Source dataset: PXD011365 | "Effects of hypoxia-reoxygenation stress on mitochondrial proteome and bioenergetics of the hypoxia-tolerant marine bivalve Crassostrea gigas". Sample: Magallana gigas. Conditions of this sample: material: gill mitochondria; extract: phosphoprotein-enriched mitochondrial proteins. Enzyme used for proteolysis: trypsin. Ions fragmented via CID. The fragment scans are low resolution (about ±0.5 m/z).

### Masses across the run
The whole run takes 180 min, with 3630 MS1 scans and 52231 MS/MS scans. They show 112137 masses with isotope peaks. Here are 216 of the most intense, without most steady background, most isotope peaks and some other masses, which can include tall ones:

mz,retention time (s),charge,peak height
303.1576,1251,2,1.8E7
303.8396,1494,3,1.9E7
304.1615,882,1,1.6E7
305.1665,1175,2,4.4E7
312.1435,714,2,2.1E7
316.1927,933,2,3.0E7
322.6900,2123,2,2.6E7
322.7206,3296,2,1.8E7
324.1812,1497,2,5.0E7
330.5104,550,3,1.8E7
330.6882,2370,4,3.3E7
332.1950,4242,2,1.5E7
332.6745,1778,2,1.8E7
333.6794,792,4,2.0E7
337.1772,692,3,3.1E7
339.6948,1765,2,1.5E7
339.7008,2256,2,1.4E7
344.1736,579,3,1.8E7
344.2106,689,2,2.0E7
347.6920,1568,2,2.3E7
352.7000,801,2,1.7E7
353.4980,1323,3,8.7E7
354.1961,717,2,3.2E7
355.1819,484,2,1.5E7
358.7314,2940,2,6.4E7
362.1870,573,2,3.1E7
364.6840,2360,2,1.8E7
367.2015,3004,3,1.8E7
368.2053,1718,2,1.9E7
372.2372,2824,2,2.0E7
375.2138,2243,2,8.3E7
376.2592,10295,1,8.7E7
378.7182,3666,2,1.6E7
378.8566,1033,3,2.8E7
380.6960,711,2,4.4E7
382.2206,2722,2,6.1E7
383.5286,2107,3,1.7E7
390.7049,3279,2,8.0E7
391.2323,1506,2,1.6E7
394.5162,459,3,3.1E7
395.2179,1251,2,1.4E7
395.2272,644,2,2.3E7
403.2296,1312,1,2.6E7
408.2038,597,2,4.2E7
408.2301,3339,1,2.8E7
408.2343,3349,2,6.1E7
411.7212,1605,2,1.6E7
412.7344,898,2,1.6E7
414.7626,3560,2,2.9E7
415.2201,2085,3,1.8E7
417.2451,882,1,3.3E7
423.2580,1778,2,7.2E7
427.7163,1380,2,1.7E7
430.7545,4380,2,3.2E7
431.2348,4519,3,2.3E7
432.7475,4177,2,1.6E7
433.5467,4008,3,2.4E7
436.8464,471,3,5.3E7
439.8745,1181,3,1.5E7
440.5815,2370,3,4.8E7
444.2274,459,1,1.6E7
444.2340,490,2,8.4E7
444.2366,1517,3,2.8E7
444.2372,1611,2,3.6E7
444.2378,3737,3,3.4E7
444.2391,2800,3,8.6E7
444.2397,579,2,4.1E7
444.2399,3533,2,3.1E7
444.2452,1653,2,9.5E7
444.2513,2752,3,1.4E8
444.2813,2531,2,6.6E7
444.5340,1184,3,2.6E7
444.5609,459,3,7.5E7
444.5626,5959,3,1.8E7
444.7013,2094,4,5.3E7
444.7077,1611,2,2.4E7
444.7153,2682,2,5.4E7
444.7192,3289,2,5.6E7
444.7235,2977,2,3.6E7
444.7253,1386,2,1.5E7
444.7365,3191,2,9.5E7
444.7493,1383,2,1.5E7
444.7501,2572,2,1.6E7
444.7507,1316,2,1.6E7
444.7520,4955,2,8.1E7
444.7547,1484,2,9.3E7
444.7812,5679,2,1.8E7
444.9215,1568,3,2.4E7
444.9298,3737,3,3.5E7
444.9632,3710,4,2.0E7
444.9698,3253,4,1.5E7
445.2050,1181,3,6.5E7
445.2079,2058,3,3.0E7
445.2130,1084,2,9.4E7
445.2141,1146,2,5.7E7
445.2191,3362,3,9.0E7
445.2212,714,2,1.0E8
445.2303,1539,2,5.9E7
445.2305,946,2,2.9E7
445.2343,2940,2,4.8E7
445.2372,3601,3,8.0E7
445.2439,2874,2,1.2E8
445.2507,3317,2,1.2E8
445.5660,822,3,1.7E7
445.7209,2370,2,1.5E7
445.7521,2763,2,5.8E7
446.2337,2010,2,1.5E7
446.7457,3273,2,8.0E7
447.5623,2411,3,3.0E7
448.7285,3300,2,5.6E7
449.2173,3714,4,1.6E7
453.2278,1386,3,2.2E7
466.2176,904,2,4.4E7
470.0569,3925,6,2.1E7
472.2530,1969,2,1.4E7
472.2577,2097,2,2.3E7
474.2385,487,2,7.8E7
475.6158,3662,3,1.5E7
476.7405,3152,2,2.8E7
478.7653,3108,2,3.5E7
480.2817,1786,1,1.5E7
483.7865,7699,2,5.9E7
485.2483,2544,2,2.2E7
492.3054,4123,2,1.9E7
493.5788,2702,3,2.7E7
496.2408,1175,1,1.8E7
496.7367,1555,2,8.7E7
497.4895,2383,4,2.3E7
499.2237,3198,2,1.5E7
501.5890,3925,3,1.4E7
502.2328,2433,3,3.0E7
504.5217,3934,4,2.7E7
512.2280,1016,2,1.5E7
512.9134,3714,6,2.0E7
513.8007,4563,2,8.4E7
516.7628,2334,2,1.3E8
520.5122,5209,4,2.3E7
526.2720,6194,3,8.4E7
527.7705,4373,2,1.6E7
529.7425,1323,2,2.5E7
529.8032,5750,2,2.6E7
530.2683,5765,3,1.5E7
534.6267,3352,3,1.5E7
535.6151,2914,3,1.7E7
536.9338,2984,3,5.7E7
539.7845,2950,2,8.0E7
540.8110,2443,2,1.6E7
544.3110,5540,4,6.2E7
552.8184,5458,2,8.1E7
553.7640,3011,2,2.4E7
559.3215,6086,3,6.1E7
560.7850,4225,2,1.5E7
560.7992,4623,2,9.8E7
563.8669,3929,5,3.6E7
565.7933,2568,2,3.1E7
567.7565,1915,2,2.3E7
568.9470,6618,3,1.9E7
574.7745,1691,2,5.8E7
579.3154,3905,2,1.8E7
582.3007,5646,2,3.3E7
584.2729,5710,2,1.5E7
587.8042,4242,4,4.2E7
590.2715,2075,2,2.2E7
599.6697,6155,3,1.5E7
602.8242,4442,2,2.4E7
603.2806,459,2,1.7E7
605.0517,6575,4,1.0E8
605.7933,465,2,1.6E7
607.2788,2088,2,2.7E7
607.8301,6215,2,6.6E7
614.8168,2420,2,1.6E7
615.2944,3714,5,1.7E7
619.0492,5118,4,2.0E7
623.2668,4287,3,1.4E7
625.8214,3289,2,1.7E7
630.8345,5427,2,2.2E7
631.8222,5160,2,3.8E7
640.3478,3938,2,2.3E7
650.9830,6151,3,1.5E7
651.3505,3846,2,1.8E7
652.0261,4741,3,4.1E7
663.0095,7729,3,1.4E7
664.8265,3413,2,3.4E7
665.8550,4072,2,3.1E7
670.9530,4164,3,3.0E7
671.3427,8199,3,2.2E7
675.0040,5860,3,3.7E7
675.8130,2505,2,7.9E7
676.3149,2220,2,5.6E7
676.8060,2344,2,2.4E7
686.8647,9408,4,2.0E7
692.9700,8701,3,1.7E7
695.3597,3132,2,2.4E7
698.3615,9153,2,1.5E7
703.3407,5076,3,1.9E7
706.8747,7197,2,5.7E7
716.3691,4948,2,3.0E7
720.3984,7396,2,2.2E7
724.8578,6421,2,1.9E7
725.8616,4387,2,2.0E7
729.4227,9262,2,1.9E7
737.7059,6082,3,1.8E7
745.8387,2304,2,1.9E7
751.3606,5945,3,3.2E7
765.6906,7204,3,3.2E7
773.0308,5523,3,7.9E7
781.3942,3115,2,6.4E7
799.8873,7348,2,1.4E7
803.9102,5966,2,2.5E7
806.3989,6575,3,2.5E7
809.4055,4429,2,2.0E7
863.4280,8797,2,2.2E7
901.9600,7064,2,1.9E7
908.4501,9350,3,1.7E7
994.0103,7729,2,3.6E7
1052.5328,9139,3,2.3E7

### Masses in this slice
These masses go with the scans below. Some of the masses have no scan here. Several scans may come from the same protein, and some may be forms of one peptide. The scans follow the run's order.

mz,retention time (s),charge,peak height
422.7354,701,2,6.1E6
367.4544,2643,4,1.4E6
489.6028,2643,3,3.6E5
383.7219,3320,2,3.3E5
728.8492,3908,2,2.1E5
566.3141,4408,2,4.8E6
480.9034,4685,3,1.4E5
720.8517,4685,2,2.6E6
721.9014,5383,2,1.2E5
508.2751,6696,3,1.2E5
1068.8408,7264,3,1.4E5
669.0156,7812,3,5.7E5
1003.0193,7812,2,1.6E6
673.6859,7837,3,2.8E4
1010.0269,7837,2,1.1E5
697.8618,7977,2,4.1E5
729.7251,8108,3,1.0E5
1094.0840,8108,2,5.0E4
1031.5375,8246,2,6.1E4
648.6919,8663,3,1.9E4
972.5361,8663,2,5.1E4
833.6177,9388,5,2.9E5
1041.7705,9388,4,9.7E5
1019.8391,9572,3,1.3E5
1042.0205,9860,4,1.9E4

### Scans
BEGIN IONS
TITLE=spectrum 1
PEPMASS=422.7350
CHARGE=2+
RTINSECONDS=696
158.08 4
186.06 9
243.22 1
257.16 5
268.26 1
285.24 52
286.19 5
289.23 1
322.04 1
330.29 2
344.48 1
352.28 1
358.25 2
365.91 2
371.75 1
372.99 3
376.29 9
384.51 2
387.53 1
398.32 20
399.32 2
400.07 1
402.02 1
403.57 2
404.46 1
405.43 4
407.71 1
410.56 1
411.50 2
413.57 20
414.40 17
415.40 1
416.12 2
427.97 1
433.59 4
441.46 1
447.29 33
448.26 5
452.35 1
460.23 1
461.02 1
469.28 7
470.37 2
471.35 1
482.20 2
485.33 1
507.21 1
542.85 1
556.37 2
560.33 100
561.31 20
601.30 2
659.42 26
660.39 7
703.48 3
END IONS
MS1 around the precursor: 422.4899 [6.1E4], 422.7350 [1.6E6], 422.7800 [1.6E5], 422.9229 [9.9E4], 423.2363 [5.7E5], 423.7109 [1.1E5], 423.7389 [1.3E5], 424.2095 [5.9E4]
Candidate peptides:
1. NAVIASNR (prob. 0.99)
Source protein: Saccharopine dehydrogenase (NAD(+), L-glutamate-forming) (A0A8W8LL21, Magallana gigas)
Ions assigned:
376.29: y3
447.29: y4
560.33: y5
659.42: y6
330.29: y6^2+
186.06: b2
285.24: b3
398.32: b4
469.28: b5
358.25: y3-18
257.16: a3
413.57: precursor-18^2+
399.32: b4 M+1
448.26: y4 M+1
470.37: b5 M+1
561.31: y5 M+1
660.39: y6 M+1

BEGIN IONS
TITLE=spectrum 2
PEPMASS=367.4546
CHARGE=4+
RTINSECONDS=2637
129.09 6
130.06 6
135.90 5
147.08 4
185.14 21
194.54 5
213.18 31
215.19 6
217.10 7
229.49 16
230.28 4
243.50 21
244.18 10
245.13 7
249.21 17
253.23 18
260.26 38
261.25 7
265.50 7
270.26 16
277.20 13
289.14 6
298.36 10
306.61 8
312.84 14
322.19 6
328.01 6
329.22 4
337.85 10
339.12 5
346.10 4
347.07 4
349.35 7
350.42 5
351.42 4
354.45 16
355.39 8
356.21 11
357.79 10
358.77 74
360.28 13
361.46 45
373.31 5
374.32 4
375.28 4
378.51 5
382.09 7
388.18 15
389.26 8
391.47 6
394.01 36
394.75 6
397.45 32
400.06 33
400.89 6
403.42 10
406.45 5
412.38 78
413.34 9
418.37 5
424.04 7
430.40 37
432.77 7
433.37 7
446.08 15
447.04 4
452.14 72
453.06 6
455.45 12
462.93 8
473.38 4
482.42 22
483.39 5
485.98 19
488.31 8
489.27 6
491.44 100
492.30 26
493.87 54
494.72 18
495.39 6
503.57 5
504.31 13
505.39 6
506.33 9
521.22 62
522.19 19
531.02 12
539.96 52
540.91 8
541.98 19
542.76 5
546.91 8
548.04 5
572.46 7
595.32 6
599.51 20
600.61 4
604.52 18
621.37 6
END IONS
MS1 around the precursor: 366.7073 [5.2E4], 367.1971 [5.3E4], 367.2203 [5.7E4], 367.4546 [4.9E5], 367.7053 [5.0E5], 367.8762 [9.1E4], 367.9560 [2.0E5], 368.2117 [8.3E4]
Candidate peptides:
1. LRSEGLHAVDEIK (prob. 0.99)
Source protein: Saccharopine dehydrogenase (NAD(+), L-glutamate-forming) (A0A8W8LL21, Magallana gigas)
Ions assigned:
147.08: y1
260.26: y2
504.31: y4
337.85: y6^2+
462.93: y8^2+
491.44: y9^2+
599.51: y11^2+
400.06: y11^3+
452.14: y12^3+
270.26: b2
397.45: b7^2+
539.96: b10^2+
604.52: b11^2+
482.42: b9^2+ or y9-18^2+
505.39: y4 M+1

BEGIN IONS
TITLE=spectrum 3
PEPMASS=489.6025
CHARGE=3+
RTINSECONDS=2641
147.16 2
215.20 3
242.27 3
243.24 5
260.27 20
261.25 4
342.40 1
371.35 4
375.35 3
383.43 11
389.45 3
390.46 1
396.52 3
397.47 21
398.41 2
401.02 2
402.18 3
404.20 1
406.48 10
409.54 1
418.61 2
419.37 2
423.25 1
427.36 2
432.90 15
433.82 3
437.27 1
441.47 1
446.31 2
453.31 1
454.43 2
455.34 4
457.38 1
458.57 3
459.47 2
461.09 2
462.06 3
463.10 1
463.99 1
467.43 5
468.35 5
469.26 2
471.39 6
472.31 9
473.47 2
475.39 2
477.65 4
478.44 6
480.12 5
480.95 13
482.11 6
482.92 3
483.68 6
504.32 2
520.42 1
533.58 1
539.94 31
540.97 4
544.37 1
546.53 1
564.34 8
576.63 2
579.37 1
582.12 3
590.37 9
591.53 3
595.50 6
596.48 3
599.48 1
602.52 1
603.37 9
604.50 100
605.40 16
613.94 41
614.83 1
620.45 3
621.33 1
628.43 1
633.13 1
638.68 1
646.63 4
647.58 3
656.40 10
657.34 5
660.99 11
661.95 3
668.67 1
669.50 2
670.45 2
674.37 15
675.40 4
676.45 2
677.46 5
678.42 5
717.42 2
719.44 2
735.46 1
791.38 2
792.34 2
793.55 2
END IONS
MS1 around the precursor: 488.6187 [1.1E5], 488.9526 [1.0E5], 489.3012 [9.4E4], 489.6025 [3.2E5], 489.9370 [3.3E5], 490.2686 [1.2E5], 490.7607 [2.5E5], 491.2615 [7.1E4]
Same neutral mass as scan 2, at another charge and at about the same time. Recurring here: scan 2's b10^2+, b11^2+, y1 and y2.
Candidate peptides:
1. LRSEGLHAVDEIK (prob. 0.99)
Source protein: Saccharopine dehydrogenase (NAD(+), L-glutamate-forming) (A0A8W8LL21, Magallana gigas)
Ions assigned:
147.16: y1
260.27: y2
603.37: y5
674.37: y6
406.48: y7^2+
677.46: y12^2+
656.40: b6
432.90: b8^2+
539.94: b10^2+
604.50: b11^2+
660.99: b12^2+
590.37: y11-18^2+
397.47: b7^2+ or y7-18^2+
657.34: b6 M+1
675.40: y6 M+1

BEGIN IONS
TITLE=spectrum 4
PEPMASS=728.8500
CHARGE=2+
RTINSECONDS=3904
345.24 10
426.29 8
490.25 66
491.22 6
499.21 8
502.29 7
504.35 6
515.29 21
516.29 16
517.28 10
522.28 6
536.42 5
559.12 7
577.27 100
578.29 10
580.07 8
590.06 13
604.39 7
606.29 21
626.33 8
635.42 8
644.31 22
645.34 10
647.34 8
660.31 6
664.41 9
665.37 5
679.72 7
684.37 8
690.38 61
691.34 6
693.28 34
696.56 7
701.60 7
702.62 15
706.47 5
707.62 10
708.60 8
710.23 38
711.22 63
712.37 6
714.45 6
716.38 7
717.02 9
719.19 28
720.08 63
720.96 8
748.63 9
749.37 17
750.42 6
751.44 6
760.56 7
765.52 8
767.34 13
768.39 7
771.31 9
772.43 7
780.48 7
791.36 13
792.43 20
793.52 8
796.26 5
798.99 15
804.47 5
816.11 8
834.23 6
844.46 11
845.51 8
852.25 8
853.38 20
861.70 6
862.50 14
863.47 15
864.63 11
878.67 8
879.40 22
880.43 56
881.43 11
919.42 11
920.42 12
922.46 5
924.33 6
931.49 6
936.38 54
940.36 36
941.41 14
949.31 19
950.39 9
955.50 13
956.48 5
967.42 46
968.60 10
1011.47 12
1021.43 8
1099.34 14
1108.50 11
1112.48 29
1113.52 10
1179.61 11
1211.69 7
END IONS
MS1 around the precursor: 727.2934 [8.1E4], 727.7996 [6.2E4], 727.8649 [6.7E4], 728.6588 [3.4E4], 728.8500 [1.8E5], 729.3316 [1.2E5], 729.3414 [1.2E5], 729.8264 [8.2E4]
Candidate peptides:
1. NMVTASYISPAM(ox)R (prob. 0.99)
Source protein: Saccharopine dehydrogenase (NAD(+), L-glutamate-forming) (A0A8W8LL21, Magallana gigas)
Ions assigned:
490.25: y4
577.27: y5
690.38: y6
853.38: y7
940.36: y8
1011.47: y9
1112.48: y10
1211.69: y11
606.29: y11^2+
345.24: b3
517.28: b5
604.39: b6
767.34: b7
880.43: b8
967.42: b9
922.46: y8-18
499.21: b5-18
749.37: b7-18
863.47: b8-17
720.08: precursor-18^2+
491.22: y4 M+1
578.29: y5 M+1
691.34: y6 M+1
768.39: b7 M+1
881.43: b8 M+1
941.41: y8 M+1
968.60: b9 M+1
1113.52: y10 M+1

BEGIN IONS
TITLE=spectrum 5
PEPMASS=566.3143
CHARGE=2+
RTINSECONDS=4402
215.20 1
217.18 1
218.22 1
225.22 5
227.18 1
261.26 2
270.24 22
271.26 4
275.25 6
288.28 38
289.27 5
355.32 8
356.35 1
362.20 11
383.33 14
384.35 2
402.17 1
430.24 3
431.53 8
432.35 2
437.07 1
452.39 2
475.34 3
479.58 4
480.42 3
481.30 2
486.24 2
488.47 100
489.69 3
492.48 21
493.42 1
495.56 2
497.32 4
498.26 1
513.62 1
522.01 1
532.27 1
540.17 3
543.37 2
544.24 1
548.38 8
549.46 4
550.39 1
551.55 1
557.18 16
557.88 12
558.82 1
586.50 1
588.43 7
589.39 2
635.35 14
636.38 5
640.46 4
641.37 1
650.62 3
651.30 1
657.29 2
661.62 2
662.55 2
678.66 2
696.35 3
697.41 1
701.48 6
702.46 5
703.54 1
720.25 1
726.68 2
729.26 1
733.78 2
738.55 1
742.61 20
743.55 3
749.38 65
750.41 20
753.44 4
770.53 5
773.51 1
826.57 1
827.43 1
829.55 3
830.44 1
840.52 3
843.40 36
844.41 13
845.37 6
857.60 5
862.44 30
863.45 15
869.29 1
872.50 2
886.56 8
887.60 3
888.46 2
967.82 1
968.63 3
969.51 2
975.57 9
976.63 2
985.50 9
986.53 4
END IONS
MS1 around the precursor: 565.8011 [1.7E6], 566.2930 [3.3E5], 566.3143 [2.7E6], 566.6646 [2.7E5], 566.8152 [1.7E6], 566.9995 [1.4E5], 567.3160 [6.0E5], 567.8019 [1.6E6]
Candidate peptides:
1. GVLLNC(cam)LSGAK (prob. 0.99)
Source protein: Saccharopine dehydrogenase (NAD(+), L-glutamate-forming) (A0A8W8LL21, Magallana gigas)
Ions assigned:
275.25: y3
362.20: y4
475.34: y5
635.35: y6
749.38: y7
862.44: y8
975.57: y9
488.47: y9^2+
270.24: b3
383.33: b4
497.32: b5
770.53: b7
857.60: b8
985.50: b10
753.44: b7-17
840.52: b8-17
355.32: a4
886.56: a9
557.18: precursor-18^2+
384.35: b4 M+1
498.26: b5 M+1
636.38: y6 M+1
750.41: y7 M+1
863.45: y8 M+1
976.63: y9 M+1
986.53: b10 M+1

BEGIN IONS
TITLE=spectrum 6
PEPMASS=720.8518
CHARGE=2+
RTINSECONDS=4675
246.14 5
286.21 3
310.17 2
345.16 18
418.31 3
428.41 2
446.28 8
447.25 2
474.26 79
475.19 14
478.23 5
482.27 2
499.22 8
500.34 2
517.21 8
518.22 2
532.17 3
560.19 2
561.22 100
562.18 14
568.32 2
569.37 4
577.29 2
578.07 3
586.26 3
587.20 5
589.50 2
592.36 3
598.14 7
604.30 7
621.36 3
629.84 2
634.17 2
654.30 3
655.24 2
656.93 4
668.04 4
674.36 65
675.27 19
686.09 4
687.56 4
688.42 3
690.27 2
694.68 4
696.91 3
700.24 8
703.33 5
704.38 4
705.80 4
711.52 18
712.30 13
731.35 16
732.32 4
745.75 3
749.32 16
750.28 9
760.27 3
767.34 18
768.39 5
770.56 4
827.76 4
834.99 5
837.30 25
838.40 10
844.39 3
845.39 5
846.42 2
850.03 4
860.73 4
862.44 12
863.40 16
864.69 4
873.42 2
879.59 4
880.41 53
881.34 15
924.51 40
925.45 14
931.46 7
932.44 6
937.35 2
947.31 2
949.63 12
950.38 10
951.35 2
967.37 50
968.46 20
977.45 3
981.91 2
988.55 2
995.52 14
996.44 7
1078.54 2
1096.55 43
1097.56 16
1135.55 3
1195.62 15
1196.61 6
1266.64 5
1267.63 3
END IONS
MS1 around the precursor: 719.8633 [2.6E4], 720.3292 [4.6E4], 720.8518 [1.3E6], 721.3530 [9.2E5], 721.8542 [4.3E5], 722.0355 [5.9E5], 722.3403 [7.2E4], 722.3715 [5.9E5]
Relative to scan 4, the neutral mass is about 16.00 Da lighter. Shared peaks include scan 4's b3, b5, b6, b7, b8 and b9. Shifted by that mass: scan 4's y4 to 474.26, y5 to 561.22, y6 to 674.36, y7 to 837.30, y8 to 924.51.
Candidate peptides:
1. NMVTASYISPAMR (prob. 0.99)
Source protein: Saccharopine dehydrogenase (NAD(+), L-glutamate-forming) (A0A8W8LL21, Magallana gigas)
Ions assigned:
474.26: y4
561.22: y5
674.36: y6
837.30: y7
924.51: y8
995.52: y9
1096.55: y10
1195.62: y11
246.14: b2
345.16: b3
446.28: b4
517.21: b5
604.30: b6
767.34: b7
880.41: b8
967.37: b9
1135.55: b11
1266.64: b12
977.45: y9-18
1078.54: y10-18
499.22: b5-18
586.26: b6-18
587.20: b6-17
749.32: b7-18
862.44: b8-18
863.40: b8-17
950.38: b9-17
418.31: a4
447.25: b4 M+1
475.19: y4 M+1
518.22: b5 M+1
562.18: y5 M+1
675.27: y6 M+1
768.39: b7 M+1
838.40: y7 M+1
881.34: b8 M+1
925.45: y8 M+1
951.35: b9-17 M+1
968.46: b9 M+1
996.44: y9 M+1
1097.56: y10 M+1
1196.61: y11 M+1
1267.63: b12 M+1

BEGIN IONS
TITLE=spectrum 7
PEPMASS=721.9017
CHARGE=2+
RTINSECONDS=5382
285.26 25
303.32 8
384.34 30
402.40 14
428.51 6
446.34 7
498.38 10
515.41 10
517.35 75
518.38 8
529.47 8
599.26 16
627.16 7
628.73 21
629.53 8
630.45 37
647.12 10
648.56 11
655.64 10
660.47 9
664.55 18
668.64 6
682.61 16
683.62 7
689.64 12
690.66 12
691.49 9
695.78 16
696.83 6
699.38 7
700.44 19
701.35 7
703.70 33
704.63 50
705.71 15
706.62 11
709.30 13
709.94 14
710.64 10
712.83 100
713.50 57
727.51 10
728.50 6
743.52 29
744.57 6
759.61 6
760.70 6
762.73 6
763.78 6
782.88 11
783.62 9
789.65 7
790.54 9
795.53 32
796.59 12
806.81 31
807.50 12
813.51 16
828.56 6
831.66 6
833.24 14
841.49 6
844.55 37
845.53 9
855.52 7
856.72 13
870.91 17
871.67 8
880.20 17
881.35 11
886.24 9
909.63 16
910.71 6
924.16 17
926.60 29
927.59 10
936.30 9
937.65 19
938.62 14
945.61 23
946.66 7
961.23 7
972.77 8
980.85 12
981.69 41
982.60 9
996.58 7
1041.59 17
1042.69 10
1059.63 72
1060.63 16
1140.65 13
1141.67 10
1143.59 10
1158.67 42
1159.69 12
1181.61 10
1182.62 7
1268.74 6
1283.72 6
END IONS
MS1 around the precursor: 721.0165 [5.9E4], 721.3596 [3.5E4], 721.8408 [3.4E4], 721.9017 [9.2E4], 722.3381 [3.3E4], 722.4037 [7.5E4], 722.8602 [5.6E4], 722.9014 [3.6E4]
Candidate peptides:
1. (cam)-LNVNTTLIDVQR (prob. 0.70)
Source protein: Saccharopine dehydrogenase (NAD(+), L-glutamate-forming) (A0A8W8LL21, Magallana gigas), if the peptide is right
Ions assigned:
303.32: y2
402.40: y3
517.35: y4
630.45: y5
743.52: y6
844.55: y7
945.61: y8
1059.63: y9
1158.67: y10
285.26: b2
498.38: b4
599.26: b5
700.44: b6
813.51: b7
926.60: b8
1041.59: b9
1140.65: b10
1268.74: b11
795.53: b7-18
909.63: b8-17
384.34: b3 or y3-18
712.83: precursor-18^2+
518.38: y4 M+1
701.35: b6 M+1
744.57: y6 M+1
796.59: b7-18 M+1
845.53: y7 M+1
910.71: b8-17 M+1
946.66: y8 M+1
1042.69: b9 M+1
1060.63: y9 M+1
1159.69: y10 M+1

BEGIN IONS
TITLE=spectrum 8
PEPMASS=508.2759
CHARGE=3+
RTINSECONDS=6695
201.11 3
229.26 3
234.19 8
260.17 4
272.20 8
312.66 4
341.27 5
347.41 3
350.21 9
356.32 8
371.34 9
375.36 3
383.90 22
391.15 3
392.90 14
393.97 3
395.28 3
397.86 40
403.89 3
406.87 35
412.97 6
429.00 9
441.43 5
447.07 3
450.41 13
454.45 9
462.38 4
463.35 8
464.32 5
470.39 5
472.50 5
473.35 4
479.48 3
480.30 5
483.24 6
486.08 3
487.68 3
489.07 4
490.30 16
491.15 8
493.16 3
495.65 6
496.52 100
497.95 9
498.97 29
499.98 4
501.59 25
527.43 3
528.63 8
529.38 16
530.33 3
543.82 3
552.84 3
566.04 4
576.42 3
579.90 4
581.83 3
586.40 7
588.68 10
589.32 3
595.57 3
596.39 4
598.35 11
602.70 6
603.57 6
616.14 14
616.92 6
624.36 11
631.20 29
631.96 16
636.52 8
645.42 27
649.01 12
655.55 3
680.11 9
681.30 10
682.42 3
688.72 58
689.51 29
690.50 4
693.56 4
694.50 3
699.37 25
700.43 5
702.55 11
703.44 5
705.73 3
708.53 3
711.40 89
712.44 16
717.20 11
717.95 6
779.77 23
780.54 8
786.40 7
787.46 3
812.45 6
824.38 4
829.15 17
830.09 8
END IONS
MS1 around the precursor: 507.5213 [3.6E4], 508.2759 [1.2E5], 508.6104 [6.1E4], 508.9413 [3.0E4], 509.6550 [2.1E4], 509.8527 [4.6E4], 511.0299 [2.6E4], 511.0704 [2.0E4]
Candidate peptides:
1. KGSPLDTLSNYLSK (prob. 0.65)
2. KGSPIDTLSNYLSK (prob. 0.30)
These differ only by I and L, which have the same mass.
Source protein: a variant or close relative of Saccharopine dehydrogenase (NAD(+), L-glutamate-forming) (A0A8W8LL21, Magallana gigas)
Ions assigned for the leading candidate:
234.19: y2
624.36: y5
711.40: y6
356.32: y6^2+
824.38: y7
483.24: b5
598.35: b6
699.37: b7
350.21: b7^2+
812.45: b8
406.87: b8^2+
450.41: b9^2+
588.68: b11^2+
645.42: b12^2+
688.72: b13^2+
397.86: b8-18^2+
636.52: b12-18^2+
680.11: b13-18^2+
700.43: b7 M+1
712.44: y6 M+1

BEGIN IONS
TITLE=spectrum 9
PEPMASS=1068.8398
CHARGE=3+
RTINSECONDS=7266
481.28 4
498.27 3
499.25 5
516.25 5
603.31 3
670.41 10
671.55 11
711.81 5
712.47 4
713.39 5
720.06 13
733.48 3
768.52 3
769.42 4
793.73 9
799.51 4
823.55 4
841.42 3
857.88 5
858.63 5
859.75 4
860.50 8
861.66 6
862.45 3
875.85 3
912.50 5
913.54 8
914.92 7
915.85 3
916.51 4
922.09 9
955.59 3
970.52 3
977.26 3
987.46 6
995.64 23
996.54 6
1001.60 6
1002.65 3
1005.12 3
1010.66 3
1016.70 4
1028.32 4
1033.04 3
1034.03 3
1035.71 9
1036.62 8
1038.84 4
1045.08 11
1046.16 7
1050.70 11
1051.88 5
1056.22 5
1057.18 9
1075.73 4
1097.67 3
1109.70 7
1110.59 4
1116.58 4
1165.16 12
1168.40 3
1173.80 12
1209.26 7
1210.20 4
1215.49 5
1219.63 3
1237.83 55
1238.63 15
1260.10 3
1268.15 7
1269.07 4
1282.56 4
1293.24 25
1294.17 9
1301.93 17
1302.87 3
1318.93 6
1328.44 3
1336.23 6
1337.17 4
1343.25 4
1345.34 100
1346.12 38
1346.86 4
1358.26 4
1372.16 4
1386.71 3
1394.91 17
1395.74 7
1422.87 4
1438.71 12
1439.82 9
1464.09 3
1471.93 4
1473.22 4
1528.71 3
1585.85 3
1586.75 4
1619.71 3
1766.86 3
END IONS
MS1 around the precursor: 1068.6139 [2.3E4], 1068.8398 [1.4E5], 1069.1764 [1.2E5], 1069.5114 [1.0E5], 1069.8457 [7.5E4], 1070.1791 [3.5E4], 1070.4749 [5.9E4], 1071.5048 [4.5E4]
Candidate peptides:
1. TGSGNVSQGAQEVFQEFPHEYIEPESLPK (prob. 0.99)
Source protein: Saccharopine dehydrogenase (NAD(+), L-glutamate-forming) (A0A8W8LL21, Magallana gigas)
Ions assigned:
670.41: y6
799.51: y7
912.50: y8
671.55: y11^2+
1438.71: y12
720.06: y12^2+
1585.85: y13
793.73: y13^2+
857.88: y14^2+
922.09: y15^2+
995.64: y16^2+
1045.08: y17^2+
1109.70: y18^2+
1173.80: y19^2+
1209.26: y20^2+
1237.83: y21^2+
1301.93: y22^2+
1345.34: y23^2+
1394.91: y24^2+
516.25: b6
603.31: b7
987.46: b11
1116.58: b12
1215.49: b13
1619.71: b16
1766.86: b17
1268.15: b23^2+
498.27: b6-18
499.25: b6-17
841.42: b10-18
1439.82: y12 M+1

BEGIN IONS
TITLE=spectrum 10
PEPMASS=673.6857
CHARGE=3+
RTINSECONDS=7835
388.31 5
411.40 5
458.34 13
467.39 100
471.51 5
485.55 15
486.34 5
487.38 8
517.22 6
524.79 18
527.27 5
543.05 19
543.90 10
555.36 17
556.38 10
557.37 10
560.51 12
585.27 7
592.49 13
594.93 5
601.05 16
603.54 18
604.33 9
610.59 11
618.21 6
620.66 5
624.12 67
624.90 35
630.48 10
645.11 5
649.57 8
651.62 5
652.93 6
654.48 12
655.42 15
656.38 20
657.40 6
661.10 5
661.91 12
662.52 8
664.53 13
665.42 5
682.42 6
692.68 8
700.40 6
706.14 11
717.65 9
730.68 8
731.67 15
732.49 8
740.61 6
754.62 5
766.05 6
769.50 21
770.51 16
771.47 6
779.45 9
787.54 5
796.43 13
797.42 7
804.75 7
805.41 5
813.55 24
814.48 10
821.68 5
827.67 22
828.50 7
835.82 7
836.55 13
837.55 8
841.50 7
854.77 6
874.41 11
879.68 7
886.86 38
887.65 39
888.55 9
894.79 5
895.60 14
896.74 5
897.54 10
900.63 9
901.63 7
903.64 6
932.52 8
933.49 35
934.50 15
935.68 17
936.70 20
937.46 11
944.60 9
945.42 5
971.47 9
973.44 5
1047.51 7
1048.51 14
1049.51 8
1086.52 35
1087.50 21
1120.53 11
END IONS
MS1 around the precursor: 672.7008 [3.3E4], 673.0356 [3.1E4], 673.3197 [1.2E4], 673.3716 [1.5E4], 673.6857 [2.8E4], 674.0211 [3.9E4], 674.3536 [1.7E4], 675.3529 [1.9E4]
Candidate peptides:
1. LLAIC(pam)DISADPGGSIEFVK (prob. 0.85)
Source protein: Saccharopine dehydrogenase (NAD(+), L-glutamate-forming) (A0A8W8LL21, Magallana gigas)
Ions assigned:
779.45: y7
836.55: y8
933.49: y9
467.39: y9^2+
1048.51: y10
524.79: y10^2+
560.51: y11^2+
411.40: b4
585.27: b5
700.40: b6
813.55: b7
900.63: b8
971.47: b9
1086.52: b10
592.49: b11^2+
887.65: b17^2+
814.48: b7 M+1
837.55: y8 M+1
934.50: y9 M+1
1049.51: y10 M+1
1087.50: b10 M+1

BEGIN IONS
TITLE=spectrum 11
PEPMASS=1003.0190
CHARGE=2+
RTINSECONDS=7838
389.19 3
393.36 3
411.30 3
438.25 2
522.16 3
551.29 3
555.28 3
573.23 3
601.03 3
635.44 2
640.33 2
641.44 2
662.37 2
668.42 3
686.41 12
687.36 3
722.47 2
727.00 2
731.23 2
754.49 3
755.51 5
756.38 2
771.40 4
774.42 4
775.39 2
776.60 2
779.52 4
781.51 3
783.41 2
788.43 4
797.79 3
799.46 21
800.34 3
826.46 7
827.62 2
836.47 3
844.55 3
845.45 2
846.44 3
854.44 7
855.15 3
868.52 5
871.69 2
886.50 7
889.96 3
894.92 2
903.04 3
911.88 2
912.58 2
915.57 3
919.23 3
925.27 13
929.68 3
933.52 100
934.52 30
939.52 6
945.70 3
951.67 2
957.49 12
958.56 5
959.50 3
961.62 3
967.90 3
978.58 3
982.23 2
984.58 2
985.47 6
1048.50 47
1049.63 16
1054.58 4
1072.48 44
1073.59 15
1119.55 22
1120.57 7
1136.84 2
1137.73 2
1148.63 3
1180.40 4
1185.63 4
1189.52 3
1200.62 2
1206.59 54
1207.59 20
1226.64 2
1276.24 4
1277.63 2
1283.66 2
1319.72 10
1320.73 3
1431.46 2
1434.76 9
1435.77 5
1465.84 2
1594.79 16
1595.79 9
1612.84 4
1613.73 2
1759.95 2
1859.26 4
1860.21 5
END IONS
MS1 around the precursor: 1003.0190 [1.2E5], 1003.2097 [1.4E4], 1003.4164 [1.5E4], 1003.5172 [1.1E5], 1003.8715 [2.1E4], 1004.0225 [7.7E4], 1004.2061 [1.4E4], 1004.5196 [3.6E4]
Compared with scan 10, the neutral mass is about 14.01 Da lighter. Shared peaks include scan 10's b4, y7, y8, y9 and y10. Moved by the same mass: that scan's b6 to 686.41, b7 to 799.46, b8 to 886.50, b9 to 957.49, b10 to 1072.48.
Candidate peptides:
1. LLAIC(cam)DISADPGGSIEFVK (prob. 0.99)
Source protein: Saccharopine dehydrogenase (NAD(+), L-glutamate-forming) (A0A8W8LL21, Magallana gigas)
Ions assigned:
635.44: y5
722.47: y6
779.52: y7
836.47: y8
933.52: y9
1048.50: y10
1119.55: y11
1206.59: y12
1319.72: y13
1434.76: y14
1594.79: y15
854.44: y16^2+
889.96: y17^2+
411.30: b4
686.41: b6
799.46: b7
886.50: b8
957.49: b9
1072.48: b10
1226.64: b12
1283.66: b13
1612.84: b16
1759.95: b17
915.57: y9-18
1189.52: y12-17
668.42: b6-18
781.51: b7-18
868.52: b8-18
939.52: b9-18
1054.58: b10-18
1465.84: b15-18
771.40: a7
687.36: b6 M+1
800.34: b7 M+1
934.52: y9 M+1
958.56: b9 M+1
1049.63: y10 M+1
1073.59: b10 M+1
1120.57: y11 M+1
1207.59: y12 M+1
1320.73: y13 M+1
1435.77: y14 M+1
1595.79: y15 M+1
1613.73: b16 M+1

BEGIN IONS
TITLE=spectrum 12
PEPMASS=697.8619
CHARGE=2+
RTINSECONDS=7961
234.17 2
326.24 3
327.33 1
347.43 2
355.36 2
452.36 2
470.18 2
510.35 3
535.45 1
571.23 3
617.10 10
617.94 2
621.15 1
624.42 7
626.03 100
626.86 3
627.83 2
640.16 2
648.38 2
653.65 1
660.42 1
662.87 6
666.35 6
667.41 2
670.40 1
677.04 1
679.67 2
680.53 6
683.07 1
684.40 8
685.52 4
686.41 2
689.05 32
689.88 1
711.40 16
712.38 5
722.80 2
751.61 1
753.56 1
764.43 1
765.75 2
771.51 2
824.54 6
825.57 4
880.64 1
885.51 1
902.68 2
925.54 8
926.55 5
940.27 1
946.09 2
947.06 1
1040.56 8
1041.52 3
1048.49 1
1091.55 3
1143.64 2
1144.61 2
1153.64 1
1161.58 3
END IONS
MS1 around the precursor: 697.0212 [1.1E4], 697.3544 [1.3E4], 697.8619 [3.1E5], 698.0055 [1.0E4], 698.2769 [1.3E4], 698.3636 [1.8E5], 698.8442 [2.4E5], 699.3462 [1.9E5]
Candidate peptides:
1. GSPLDTLSNYLSK (prob. 0.65)
2. GSPIDTLSNYLSK (prob. 0.30)
These differ only by I and L, which have the same mass.
Source protein: a variant or close relative of Saccharopine dehydrogenase (NAD(+), L-glutamate-forming) (A0A8W8LL21, Magallana gigas)
Ions assigned for the leading candidate:
234.17: y2
510.35: y4
624.42: y5
711.40: y6
824.54: y7
925.54: y8
1040.56: y9
626.03: y11^2+
470.18: b5
571.23: b6
684.40: b7
771.51: b8
885.51: b9
1161.58: b11
617.10: y11-18^2+
666.35: b7-18
1144.61: b11-17
689.05: precursor-18^2+
667.41: b7-18 M+1
685.52: b7 M+1
712.38: y6 M+1
825.57: y7 M+1
926.55: y8 M+1
1041.52: y9 M+1

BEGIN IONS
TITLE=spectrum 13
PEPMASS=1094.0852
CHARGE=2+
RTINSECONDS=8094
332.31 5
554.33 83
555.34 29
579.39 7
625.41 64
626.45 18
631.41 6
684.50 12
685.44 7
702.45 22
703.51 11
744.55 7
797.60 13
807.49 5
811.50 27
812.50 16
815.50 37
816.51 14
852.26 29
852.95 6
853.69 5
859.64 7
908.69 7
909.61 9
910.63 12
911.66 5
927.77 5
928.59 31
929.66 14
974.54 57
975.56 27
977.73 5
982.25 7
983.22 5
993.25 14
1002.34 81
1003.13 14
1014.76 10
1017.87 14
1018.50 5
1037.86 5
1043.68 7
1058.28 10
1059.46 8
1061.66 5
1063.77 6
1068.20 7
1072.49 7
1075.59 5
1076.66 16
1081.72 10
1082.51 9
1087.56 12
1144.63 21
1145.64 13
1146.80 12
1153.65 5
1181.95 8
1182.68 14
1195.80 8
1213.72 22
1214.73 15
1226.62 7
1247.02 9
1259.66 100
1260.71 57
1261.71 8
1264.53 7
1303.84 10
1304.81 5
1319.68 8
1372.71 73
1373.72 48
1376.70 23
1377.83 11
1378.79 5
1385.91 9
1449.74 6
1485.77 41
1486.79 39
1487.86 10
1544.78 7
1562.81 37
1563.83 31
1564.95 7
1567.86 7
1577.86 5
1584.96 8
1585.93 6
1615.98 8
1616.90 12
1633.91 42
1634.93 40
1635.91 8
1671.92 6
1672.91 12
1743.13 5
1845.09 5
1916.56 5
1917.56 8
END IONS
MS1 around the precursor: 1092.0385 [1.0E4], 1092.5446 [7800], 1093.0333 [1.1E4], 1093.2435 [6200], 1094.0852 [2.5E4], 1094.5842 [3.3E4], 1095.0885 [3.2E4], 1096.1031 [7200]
Candidate peptides:
1. IAPYASVIIN(deam)GIYWAPNAPR (prob. 0.99)
Source protein: Saccharopine dehydrogenase (NAD(+), L-glutamate-forming) (A0A8W8LL21, Magallana gigas)
Ions assigned:
554.33: y5
625.41: y6
811.50: y7
974.54: y8
1087.56: y9
1144.63: y10
1259.66: y11
1372.71: y12
1485.77: y13
1584.96: y14
1671.92: y15
1002.34: y18^2+
702.45: b7
815.50: b8
928.59: b9
1043.68: b10
1213.72: b12
1376.70: b13
1562.81: b14
1633.91: b15
1845.09: b17
1567.86: y14-17
993.25: y18-18^2+
684.50: b7-18
797.60: b8-18
910.63: b9-18
1195.80: b12-18
1544.78: b14-18
1615.98: b15-18
1616.90: b15-17
555.34: y5 M+1
626.45: y6 M+1
703.51: b7 M+1
812.50: y7 M+1
816.51: b8 M+1
911.66: b9-18 M+1
929.66: b9 M+1
975.56: y8 M+1
1145.64: y10 M+1
1214.73: b12 M+1
1260.71: y11 M+1
1373.72: y12 M+1
1377.83: b13 M+1
1486.79: y13 M+1
1563.83: b14 M+1
1585.93: y14 M+1
1634.93: b15 M+1

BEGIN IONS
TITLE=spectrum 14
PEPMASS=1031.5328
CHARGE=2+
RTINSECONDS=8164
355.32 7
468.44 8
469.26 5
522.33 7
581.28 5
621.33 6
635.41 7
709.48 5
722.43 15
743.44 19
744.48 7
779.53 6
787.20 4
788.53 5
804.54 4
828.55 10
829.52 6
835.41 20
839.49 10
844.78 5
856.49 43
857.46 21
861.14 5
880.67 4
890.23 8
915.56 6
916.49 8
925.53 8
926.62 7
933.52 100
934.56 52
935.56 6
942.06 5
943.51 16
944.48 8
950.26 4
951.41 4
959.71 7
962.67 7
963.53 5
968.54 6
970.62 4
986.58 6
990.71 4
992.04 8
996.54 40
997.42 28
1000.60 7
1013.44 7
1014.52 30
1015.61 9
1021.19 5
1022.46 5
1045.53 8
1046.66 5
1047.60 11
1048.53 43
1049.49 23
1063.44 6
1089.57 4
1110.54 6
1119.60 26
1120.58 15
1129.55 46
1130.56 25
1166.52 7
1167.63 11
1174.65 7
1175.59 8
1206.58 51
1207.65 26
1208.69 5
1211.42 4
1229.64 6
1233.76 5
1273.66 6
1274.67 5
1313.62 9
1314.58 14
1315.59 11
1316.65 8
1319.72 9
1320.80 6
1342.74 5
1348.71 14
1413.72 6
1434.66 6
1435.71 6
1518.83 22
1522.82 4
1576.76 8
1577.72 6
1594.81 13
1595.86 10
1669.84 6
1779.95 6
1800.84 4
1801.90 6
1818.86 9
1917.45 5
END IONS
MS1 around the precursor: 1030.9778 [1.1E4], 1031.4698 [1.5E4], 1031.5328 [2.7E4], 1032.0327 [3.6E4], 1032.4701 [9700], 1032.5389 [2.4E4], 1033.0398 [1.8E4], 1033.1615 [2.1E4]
Compared with scan 11, the neutral mass is about 57.03 Da heavier. Recurring here: scan 11's y7, y9, y10, y11, y12, y13, y14 and y15. Shifted by that mass: that scan's b4 to 468.44, b6 to 743.44, b7 to 856.49, b8 to 943.51, b9 to 1014.52.
Candidate peptides:
1. (cam)-LLAIC(cam)DISADPGGSIEFVK (prob. 0.70)
Source protein: Saccharopine dehydrogenase (NAD(+), L-glutamate-forming) (A0A8W8LL21, Magallana gigas), if the peptide is right
Ions assigned:
522.33: y4
635.41: y5
722.43: y6
779.53: y7
933.52: y9
1048.53: y10
1119.60: y11
1206.58: y12
1319.72: y13
1434.66: y14
1594.81: y15
355.32: b3
468.44: b4
743.44: b6
856.49: b7
943.51: b8
1014.52: b9
1129.55: b10
1669.84: b16
916.49: y9-17
1576.76: y15-18
839.49: b7-17
925.53: b8-18
996.54: b9-18
1522.82: b15-18
828.55: a7
986.58: a9
744.48: b6 M+1
857.46: b7 M+1
934.56: y9 M+1
944.48: b8 M+1
997.42: b9-18 M+1
1015.61: b9 M+1
1049.49: y10 M+1
1120.58: y11 M+1
1130.56: b10 M+1
1207.65: y12 M+1
1320.80: y13 M+1
1595.86: y15 M+1

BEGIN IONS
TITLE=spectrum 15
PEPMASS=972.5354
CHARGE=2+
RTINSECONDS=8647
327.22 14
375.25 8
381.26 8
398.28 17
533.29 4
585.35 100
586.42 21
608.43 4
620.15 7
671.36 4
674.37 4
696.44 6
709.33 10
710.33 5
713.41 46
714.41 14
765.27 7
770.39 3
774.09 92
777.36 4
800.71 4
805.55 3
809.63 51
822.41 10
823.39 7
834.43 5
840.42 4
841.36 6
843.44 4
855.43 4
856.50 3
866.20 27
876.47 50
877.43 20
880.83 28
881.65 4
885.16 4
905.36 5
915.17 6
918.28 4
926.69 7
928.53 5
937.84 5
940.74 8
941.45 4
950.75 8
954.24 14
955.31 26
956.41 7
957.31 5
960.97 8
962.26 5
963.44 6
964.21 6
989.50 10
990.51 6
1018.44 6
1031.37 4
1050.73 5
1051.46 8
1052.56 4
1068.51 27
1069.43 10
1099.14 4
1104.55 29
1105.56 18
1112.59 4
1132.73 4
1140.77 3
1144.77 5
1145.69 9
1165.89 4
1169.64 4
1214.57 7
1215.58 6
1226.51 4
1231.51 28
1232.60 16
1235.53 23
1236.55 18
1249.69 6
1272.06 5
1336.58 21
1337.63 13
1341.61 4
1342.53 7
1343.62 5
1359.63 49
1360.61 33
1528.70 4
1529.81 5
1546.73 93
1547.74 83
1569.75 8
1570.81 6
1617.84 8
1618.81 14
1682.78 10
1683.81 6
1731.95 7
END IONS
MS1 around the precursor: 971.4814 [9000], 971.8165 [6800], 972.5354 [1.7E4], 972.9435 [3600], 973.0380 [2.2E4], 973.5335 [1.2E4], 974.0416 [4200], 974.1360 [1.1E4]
Candidate peptides:
1. (cam)-GVLAPLTMDIYQPILSR (prob. 0.85)
Source protein: Saccharopine dehydrogenase (NAD(+), L-glutamate-forming) (A0A8W8LL21, Magallana gigas)
Ions assigned:
375.25: y3
585.35: y5
713.41: y6
876.47: y7
989.50: y8
1104.55: y9
1235.53: y10
1336.58: y11
1546.73: y13
774.09: y13^2+
1617.84: y14
809.63: y14^2+
866.20: y15^2+
327.22: b3
398.28: b4
608.43: b6
709.33: b7
840.42: b8
955.31: b9
1068.51: b10
1231.51: b11
1359.63: b12
1569.75: b14
1682.78: b15
696.44: y6-17
1528.70: y13-18
1529.81: y13-17
822.41: b8-18
1341.61: b12-18
1342.53: b12-17
963.44: precursor-18^2+
586.42: y5 M+1
710.33: b7 M+1
714.41: y6 M+1
823.39: b8-18 M+1
877.43: y7 M+1
956.41: b9 M+1
990.51: y8 M+1
1069.43: b10 M+1
1105.56: y9 M+1
1232.60: b11 M+1
1236.55: y10 M+1
1337.63: y11 M+1
1343.62: b12-17 M+1
1360.61: b12 M+1
1547.74: y13 M+1
1570.81: b14 M+1
1683.81: b15 M+1

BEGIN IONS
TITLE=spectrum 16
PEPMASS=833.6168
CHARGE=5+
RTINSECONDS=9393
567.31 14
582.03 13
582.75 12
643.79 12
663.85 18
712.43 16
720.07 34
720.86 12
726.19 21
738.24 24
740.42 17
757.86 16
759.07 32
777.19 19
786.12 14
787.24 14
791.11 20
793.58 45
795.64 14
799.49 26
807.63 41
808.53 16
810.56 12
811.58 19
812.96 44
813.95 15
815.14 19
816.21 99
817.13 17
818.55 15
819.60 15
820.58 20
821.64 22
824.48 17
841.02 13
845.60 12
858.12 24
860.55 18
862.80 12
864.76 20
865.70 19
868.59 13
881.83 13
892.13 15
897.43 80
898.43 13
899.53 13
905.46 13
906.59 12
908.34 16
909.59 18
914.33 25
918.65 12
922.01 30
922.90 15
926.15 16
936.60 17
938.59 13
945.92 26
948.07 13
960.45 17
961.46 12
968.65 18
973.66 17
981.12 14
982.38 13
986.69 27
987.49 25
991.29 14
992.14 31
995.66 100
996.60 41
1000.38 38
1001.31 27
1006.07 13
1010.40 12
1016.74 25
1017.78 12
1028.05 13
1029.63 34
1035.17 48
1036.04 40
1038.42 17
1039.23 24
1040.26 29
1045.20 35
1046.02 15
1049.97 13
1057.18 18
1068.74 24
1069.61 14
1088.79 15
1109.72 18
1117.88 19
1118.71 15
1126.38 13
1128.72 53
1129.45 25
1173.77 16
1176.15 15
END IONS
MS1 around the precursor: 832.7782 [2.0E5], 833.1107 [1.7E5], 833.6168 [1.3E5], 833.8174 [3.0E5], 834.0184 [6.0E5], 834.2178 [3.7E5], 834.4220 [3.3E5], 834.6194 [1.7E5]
Against scan 9, the neutral mass is about 959.55 Da heavier. Recurring here: that scan's y7, y12^2+, y13^2+, y16^2+, y17^2+ and y19^2+.
Candidate peptides:
1. SIGPLVFVFTGSGNVSQGAQEVFQEFPHEYIEPESLPK (prob. 0.90)
Source protein: Saccharopine dehydrogenase (NAD(+), L-glutamate-forming) (A0A8W8LL21, Magallana gigas)
Ions assigned:
799.49: y7
720.07: y12^2+
793.58: y13^2+
995.66: y16^2+
1045.20: y17^2+
1173.77: y19^2+
897.43: y23^3+
1035.17: y28^3+
567.31: b6
960.45: b9
961.46: b9 M+1

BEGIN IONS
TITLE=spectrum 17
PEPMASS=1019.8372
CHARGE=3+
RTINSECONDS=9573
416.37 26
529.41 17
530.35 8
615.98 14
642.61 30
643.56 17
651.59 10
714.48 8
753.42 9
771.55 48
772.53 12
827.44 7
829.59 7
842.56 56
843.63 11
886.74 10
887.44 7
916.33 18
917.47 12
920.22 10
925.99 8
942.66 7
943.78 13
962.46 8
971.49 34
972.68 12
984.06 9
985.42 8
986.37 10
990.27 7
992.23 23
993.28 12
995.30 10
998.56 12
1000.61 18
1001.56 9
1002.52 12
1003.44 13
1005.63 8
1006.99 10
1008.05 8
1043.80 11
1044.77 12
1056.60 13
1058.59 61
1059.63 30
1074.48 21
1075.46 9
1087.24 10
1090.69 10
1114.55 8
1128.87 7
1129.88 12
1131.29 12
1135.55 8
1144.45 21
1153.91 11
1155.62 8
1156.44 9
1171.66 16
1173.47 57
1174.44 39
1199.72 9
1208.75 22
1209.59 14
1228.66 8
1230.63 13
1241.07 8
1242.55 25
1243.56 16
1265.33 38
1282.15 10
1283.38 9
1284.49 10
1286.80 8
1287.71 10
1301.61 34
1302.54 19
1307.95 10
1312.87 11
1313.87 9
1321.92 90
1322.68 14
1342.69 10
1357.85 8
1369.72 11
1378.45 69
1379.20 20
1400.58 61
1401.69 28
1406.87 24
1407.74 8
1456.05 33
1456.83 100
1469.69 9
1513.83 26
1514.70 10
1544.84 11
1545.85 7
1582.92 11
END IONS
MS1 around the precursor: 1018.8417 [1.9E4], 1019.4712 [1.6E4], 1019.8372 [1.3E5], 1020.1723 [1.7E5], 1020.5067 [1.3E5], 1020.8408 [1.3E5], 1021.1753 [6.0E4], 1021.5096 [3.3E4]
Candidate peptides:
1. AYNM(ox)QEYSAVGAVIEEDLSEAELIIGVK (prob. 0.99)
Source protein: Saccharopine dehydrogenase (NAD(+), L-glutamate-forming) (A0A8W8LL21, Magallana gigas)
Ions assigned:
416.37: y4
529.41: y5
642.61: y6
771.55: y7
842.56: y8
971.49: y9
1058.59: y10
1171.66: y11
1286.80: y12
1544.84: y14
829.59: y15^2+
1282.15: y24^2+
753.42: b6
916.33: b7
1003.44: b8
1074.48: b9
1173.47: b10
1230.63: b11
1301.61: b12
1400.58: b13
1513.83: b14
886.74: b16^2+
1000.61: b18^2+
1265.33: b23^2+
1321.92: b24^2+
1378.45: b25^2+
1406.87: b26^2+
1456.05: b27^2+
985.42: b8-18
986.37: b8-17
1155.62: b10-18
1156.44: b10-17
1284.49: b12-17
1199.72: b22-18^2+
1312.87: b24-18^2+
1208.75: b22^2+ or y23-18^2+
530.35: y5 M+1
772.53: y7 M+1
843.63: y8 M+1
917.47: b7 M+1
972.68: y9 M+1
1059.63: y10 M+1
1075.46: b9 M+1
1174.44: b10 M+1
1302.54: b12 M+1
1401.69: b13 M+1
1514.70: b14 M+1
1545.85: y14 M+1

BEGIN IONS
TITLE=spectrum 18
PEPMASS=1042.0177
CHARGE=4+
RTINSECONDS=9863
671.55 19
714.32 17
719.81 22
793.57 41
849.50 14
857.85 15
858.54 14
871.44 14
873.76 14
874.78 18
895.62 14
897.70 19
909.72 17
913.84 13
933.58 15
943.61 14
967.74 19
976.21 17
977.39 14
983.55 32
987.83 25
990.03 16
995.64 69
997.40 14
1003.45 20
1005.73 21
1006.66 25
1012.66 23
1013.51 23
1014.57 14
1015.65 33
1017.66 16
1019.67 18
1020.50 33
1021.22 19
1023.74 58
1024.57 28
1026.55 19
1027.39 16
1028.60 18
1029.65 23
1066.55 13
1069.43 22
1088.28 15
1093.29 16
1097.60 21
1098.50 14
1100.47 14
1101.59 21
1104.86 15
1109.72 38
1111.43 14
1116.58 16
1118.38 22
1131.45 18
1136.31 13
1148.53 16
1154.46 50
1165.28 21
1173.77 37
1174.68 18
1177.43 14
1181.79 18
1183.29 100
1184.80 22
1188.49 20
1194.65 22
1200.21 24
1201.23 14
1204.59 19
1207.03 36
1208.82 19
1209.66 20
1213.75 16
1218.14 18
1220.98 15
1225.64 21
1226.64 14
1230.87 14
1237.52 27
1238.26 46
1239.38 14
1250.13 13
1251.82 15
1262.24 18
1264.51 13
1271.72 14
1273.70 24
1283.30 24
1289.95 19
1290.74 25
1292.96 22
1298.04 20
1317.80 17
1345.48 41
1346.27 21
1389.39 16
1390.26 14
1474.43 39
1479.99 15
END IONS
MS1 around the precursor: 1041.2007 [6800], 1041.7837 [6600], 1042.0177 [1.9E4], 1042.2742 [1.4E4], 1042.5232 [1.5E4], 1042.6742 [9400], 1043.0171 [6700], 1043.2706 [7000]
Candidate peptides:
1. SIGPLVFVFTGSGNVSQGAQEVFQEFPHEYIEPESLPK as its M+1 isotope (prob. 0.25)
2. SIGPLVFVFTGSGNVSQGAQ(deam)EVFQEFPHEYIEPESLPK (prob. 0.15)
3. SIGPLVFVFTGSGN(deam)VSQGAQEVFQEFPHEYIEPESLPK (prob. 0.10)
4. SIGPLVFVFTGSGNVSQGAQEVFQ(deam)EFPHEYIEPESLPK (prob. 0.05)
Source protein: Saccharopine dehydrogenase (NAD(+), L-glutamate-forming) (A0A8W8LL21, Magallana gigas), if the peptide is right
Ions assigned for the leading candidate:
1204.59: y10
793.57: y13^2+
995.64: y16^2+
1109.72: y18^2+
1173.77: y19^2+
1345.48: y23^2+
714.32: b7
1088.28: b22^2+
1225.64: b24^2+

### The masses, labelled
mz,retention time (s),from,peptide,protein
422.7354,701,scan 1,NAVIASNR,"Saccharopine dehydrogenase (NAD(+), L-glutamate-forming) (A0A8W8LL21)"
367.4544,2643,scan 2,LRSEGLHAVDEIK,"Saccharopine dehydrogenase (NAD(+), L-glutamate-forming) (A0A8W8LL21)"
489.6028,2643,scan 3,LRSEGLHAVDEIK,"Saccharopine dehydrogenase (NAD(+), L-glutamate-forming) (A0A8W8LL21)"
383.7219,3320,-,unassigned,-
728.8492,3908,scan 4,NMVTASYISPAM(ox)R,"Saccharopine dehydrogenase (NAD(+), L-glutamate-forming) (A0A8W8LL21)"
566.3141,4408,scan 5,GVLLNC(cam)LSGAK,"Saccharopine dehydrogenase (NAD(+), L-glutamate-forming) (A0A8W8LL21)"
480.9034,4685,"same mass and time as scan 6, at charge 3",NMVTASYISPAMR,"Saccharopine dehydrogenase (NAD(+), L-glutamate-forming) (A0A8W8LL21)"
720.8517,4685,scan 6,NMVTASYISPAMR,"Saccharopine dehydrogenase (NAD(+), L-glutamate-forming) (A0A8W8LL21)"
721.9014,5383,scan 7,(cam)-LNVNTTLIDVQR (uncertain),"Saccharopine dehydrogenase (NAD(+), L-glutamate-forming) (A0A8W8LL21), if the peptide is right"
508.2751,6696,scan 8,KGSPLDTLSNYLSK (I or L uncertain),"a variant or close relative of Saccharopine dehydrogenase (NAD(+), L-glutamate-forming) (A0A8W8LL21)"
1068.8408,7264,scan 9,TGSGNVSQGAQEVFQEFPHEYIEPESLPK,"Saccharopine dehydrogenase (NAD(+), L-glutamate-forming) (A0A8W8LL21)"
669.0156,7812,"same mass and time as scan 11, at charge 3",LLAIC(cam)DISADPGGSIEFVK,"Saccharopine dehydrogenase (NAD(+), L-glutamate-forming) (A0A8W8LL21)"
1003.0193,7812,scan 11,LLAIC(cam)DISADPGGSIEFVK,"Saccharopine dehydrogenase (NAD(+), L-glutamate-forming) (A0A8W8LL21)"
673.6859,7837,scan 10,LLAIC(pam)DISADPGGSIEFVK,"Saccharopine dehydrogenase (NAD(+), L-glutamate-forming) (A0A8W8LL21)"
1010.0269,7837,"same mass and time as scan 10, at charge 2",LLAIC(pam)DISADPGGSIEFVK,"Saccharopine dehydrogenase (NAD(+), L-glutamate-forming) (A0A8W8LL21)"
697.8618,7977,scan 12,GSPLDTLSNYLSK (I or L uncertain),"a variant or close relative of Saccharopine dehydrogenase (NAD(+), L-glutamate-forming) (A0A8W8LL21)"
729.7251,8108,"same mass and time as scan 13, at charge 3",IAPYASVIIN(deam)GIYWAPNAPR,"Saccharopine dehydrogenase (NAD(+), L-glutamate-forming) (A0A8W8LL21)"
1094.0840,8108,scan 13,IAPYASVIIN(deam)GIYWAPNAPR,"Saccharopine dehydrogenase (NAD(+), L-glutamate-forming) (A0A8W8LL21)"
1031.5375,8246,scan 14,(cam)-LLAIC(cam)DISADPGGSIEFVK (uncertain),"Saccharopine dehydrogenase (NAD(+), L-glutamate-forming) (A0A8W8LL21), if the peptide is right"
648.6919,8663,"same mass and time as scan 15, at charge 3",(cam)-GVLAPLTMDIYQPILSR,"Saccharopine dehydrogenase (NAD(+), L-glutamate-forming) (A0A8W8LL21)"
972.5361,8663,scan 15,(cam)-GVLAPLTMDIYQPILSR,"Saccharopine dehydrogenase (NAD(+), L-glutamate-forming) (A0A8W8LL21)"
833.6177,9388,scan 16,SIGPLVFVFTGSGNVSQGAQEVFQEFPHEYIEPESLPK,"Saccharopine dehydrogenase (NAD(+), L-glutamate-forming) (A0A8W8LL21)"
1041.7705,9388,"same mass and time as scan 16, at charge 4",SIGPLVFVFTGSGNVSQGAQEVFQEFPHEYIEPESLPK,"Saccharopine dehydrogenase (NAD(+), L-glutamate-forming) (A0A8W8LL21)"
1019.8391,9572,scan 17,AYNM(ox)QEYSAVGAVIEEDLSEAELIIGVK,"Saccharopine dehydrogenase (NAD(+), L-glutamate-forming) (A0A8W8LL21)"
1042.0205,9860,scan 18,SIGPLVFVFTGSGNVSQGAQEVFQEFPHEYIEPESLPK as its M+1 isotope (only a guess),"Saccharopine dehydrogenase (NAD(+), L-glutamate-forming) (A0A8W8LL21), if the peptide is right"

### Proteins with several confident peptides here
- Scans 1, 2, 3, 4, 5, 6, 8, 9, 10, 11, 12, 13, 15, 16 and 17: 12 peptides of Saccharopine dehydrogenase (NAD(+), L-glutamate-forming) (A0A8W8LL21, Magallana gigas) or of its close relatives. Scans 7, 14 and 18 may belong here too.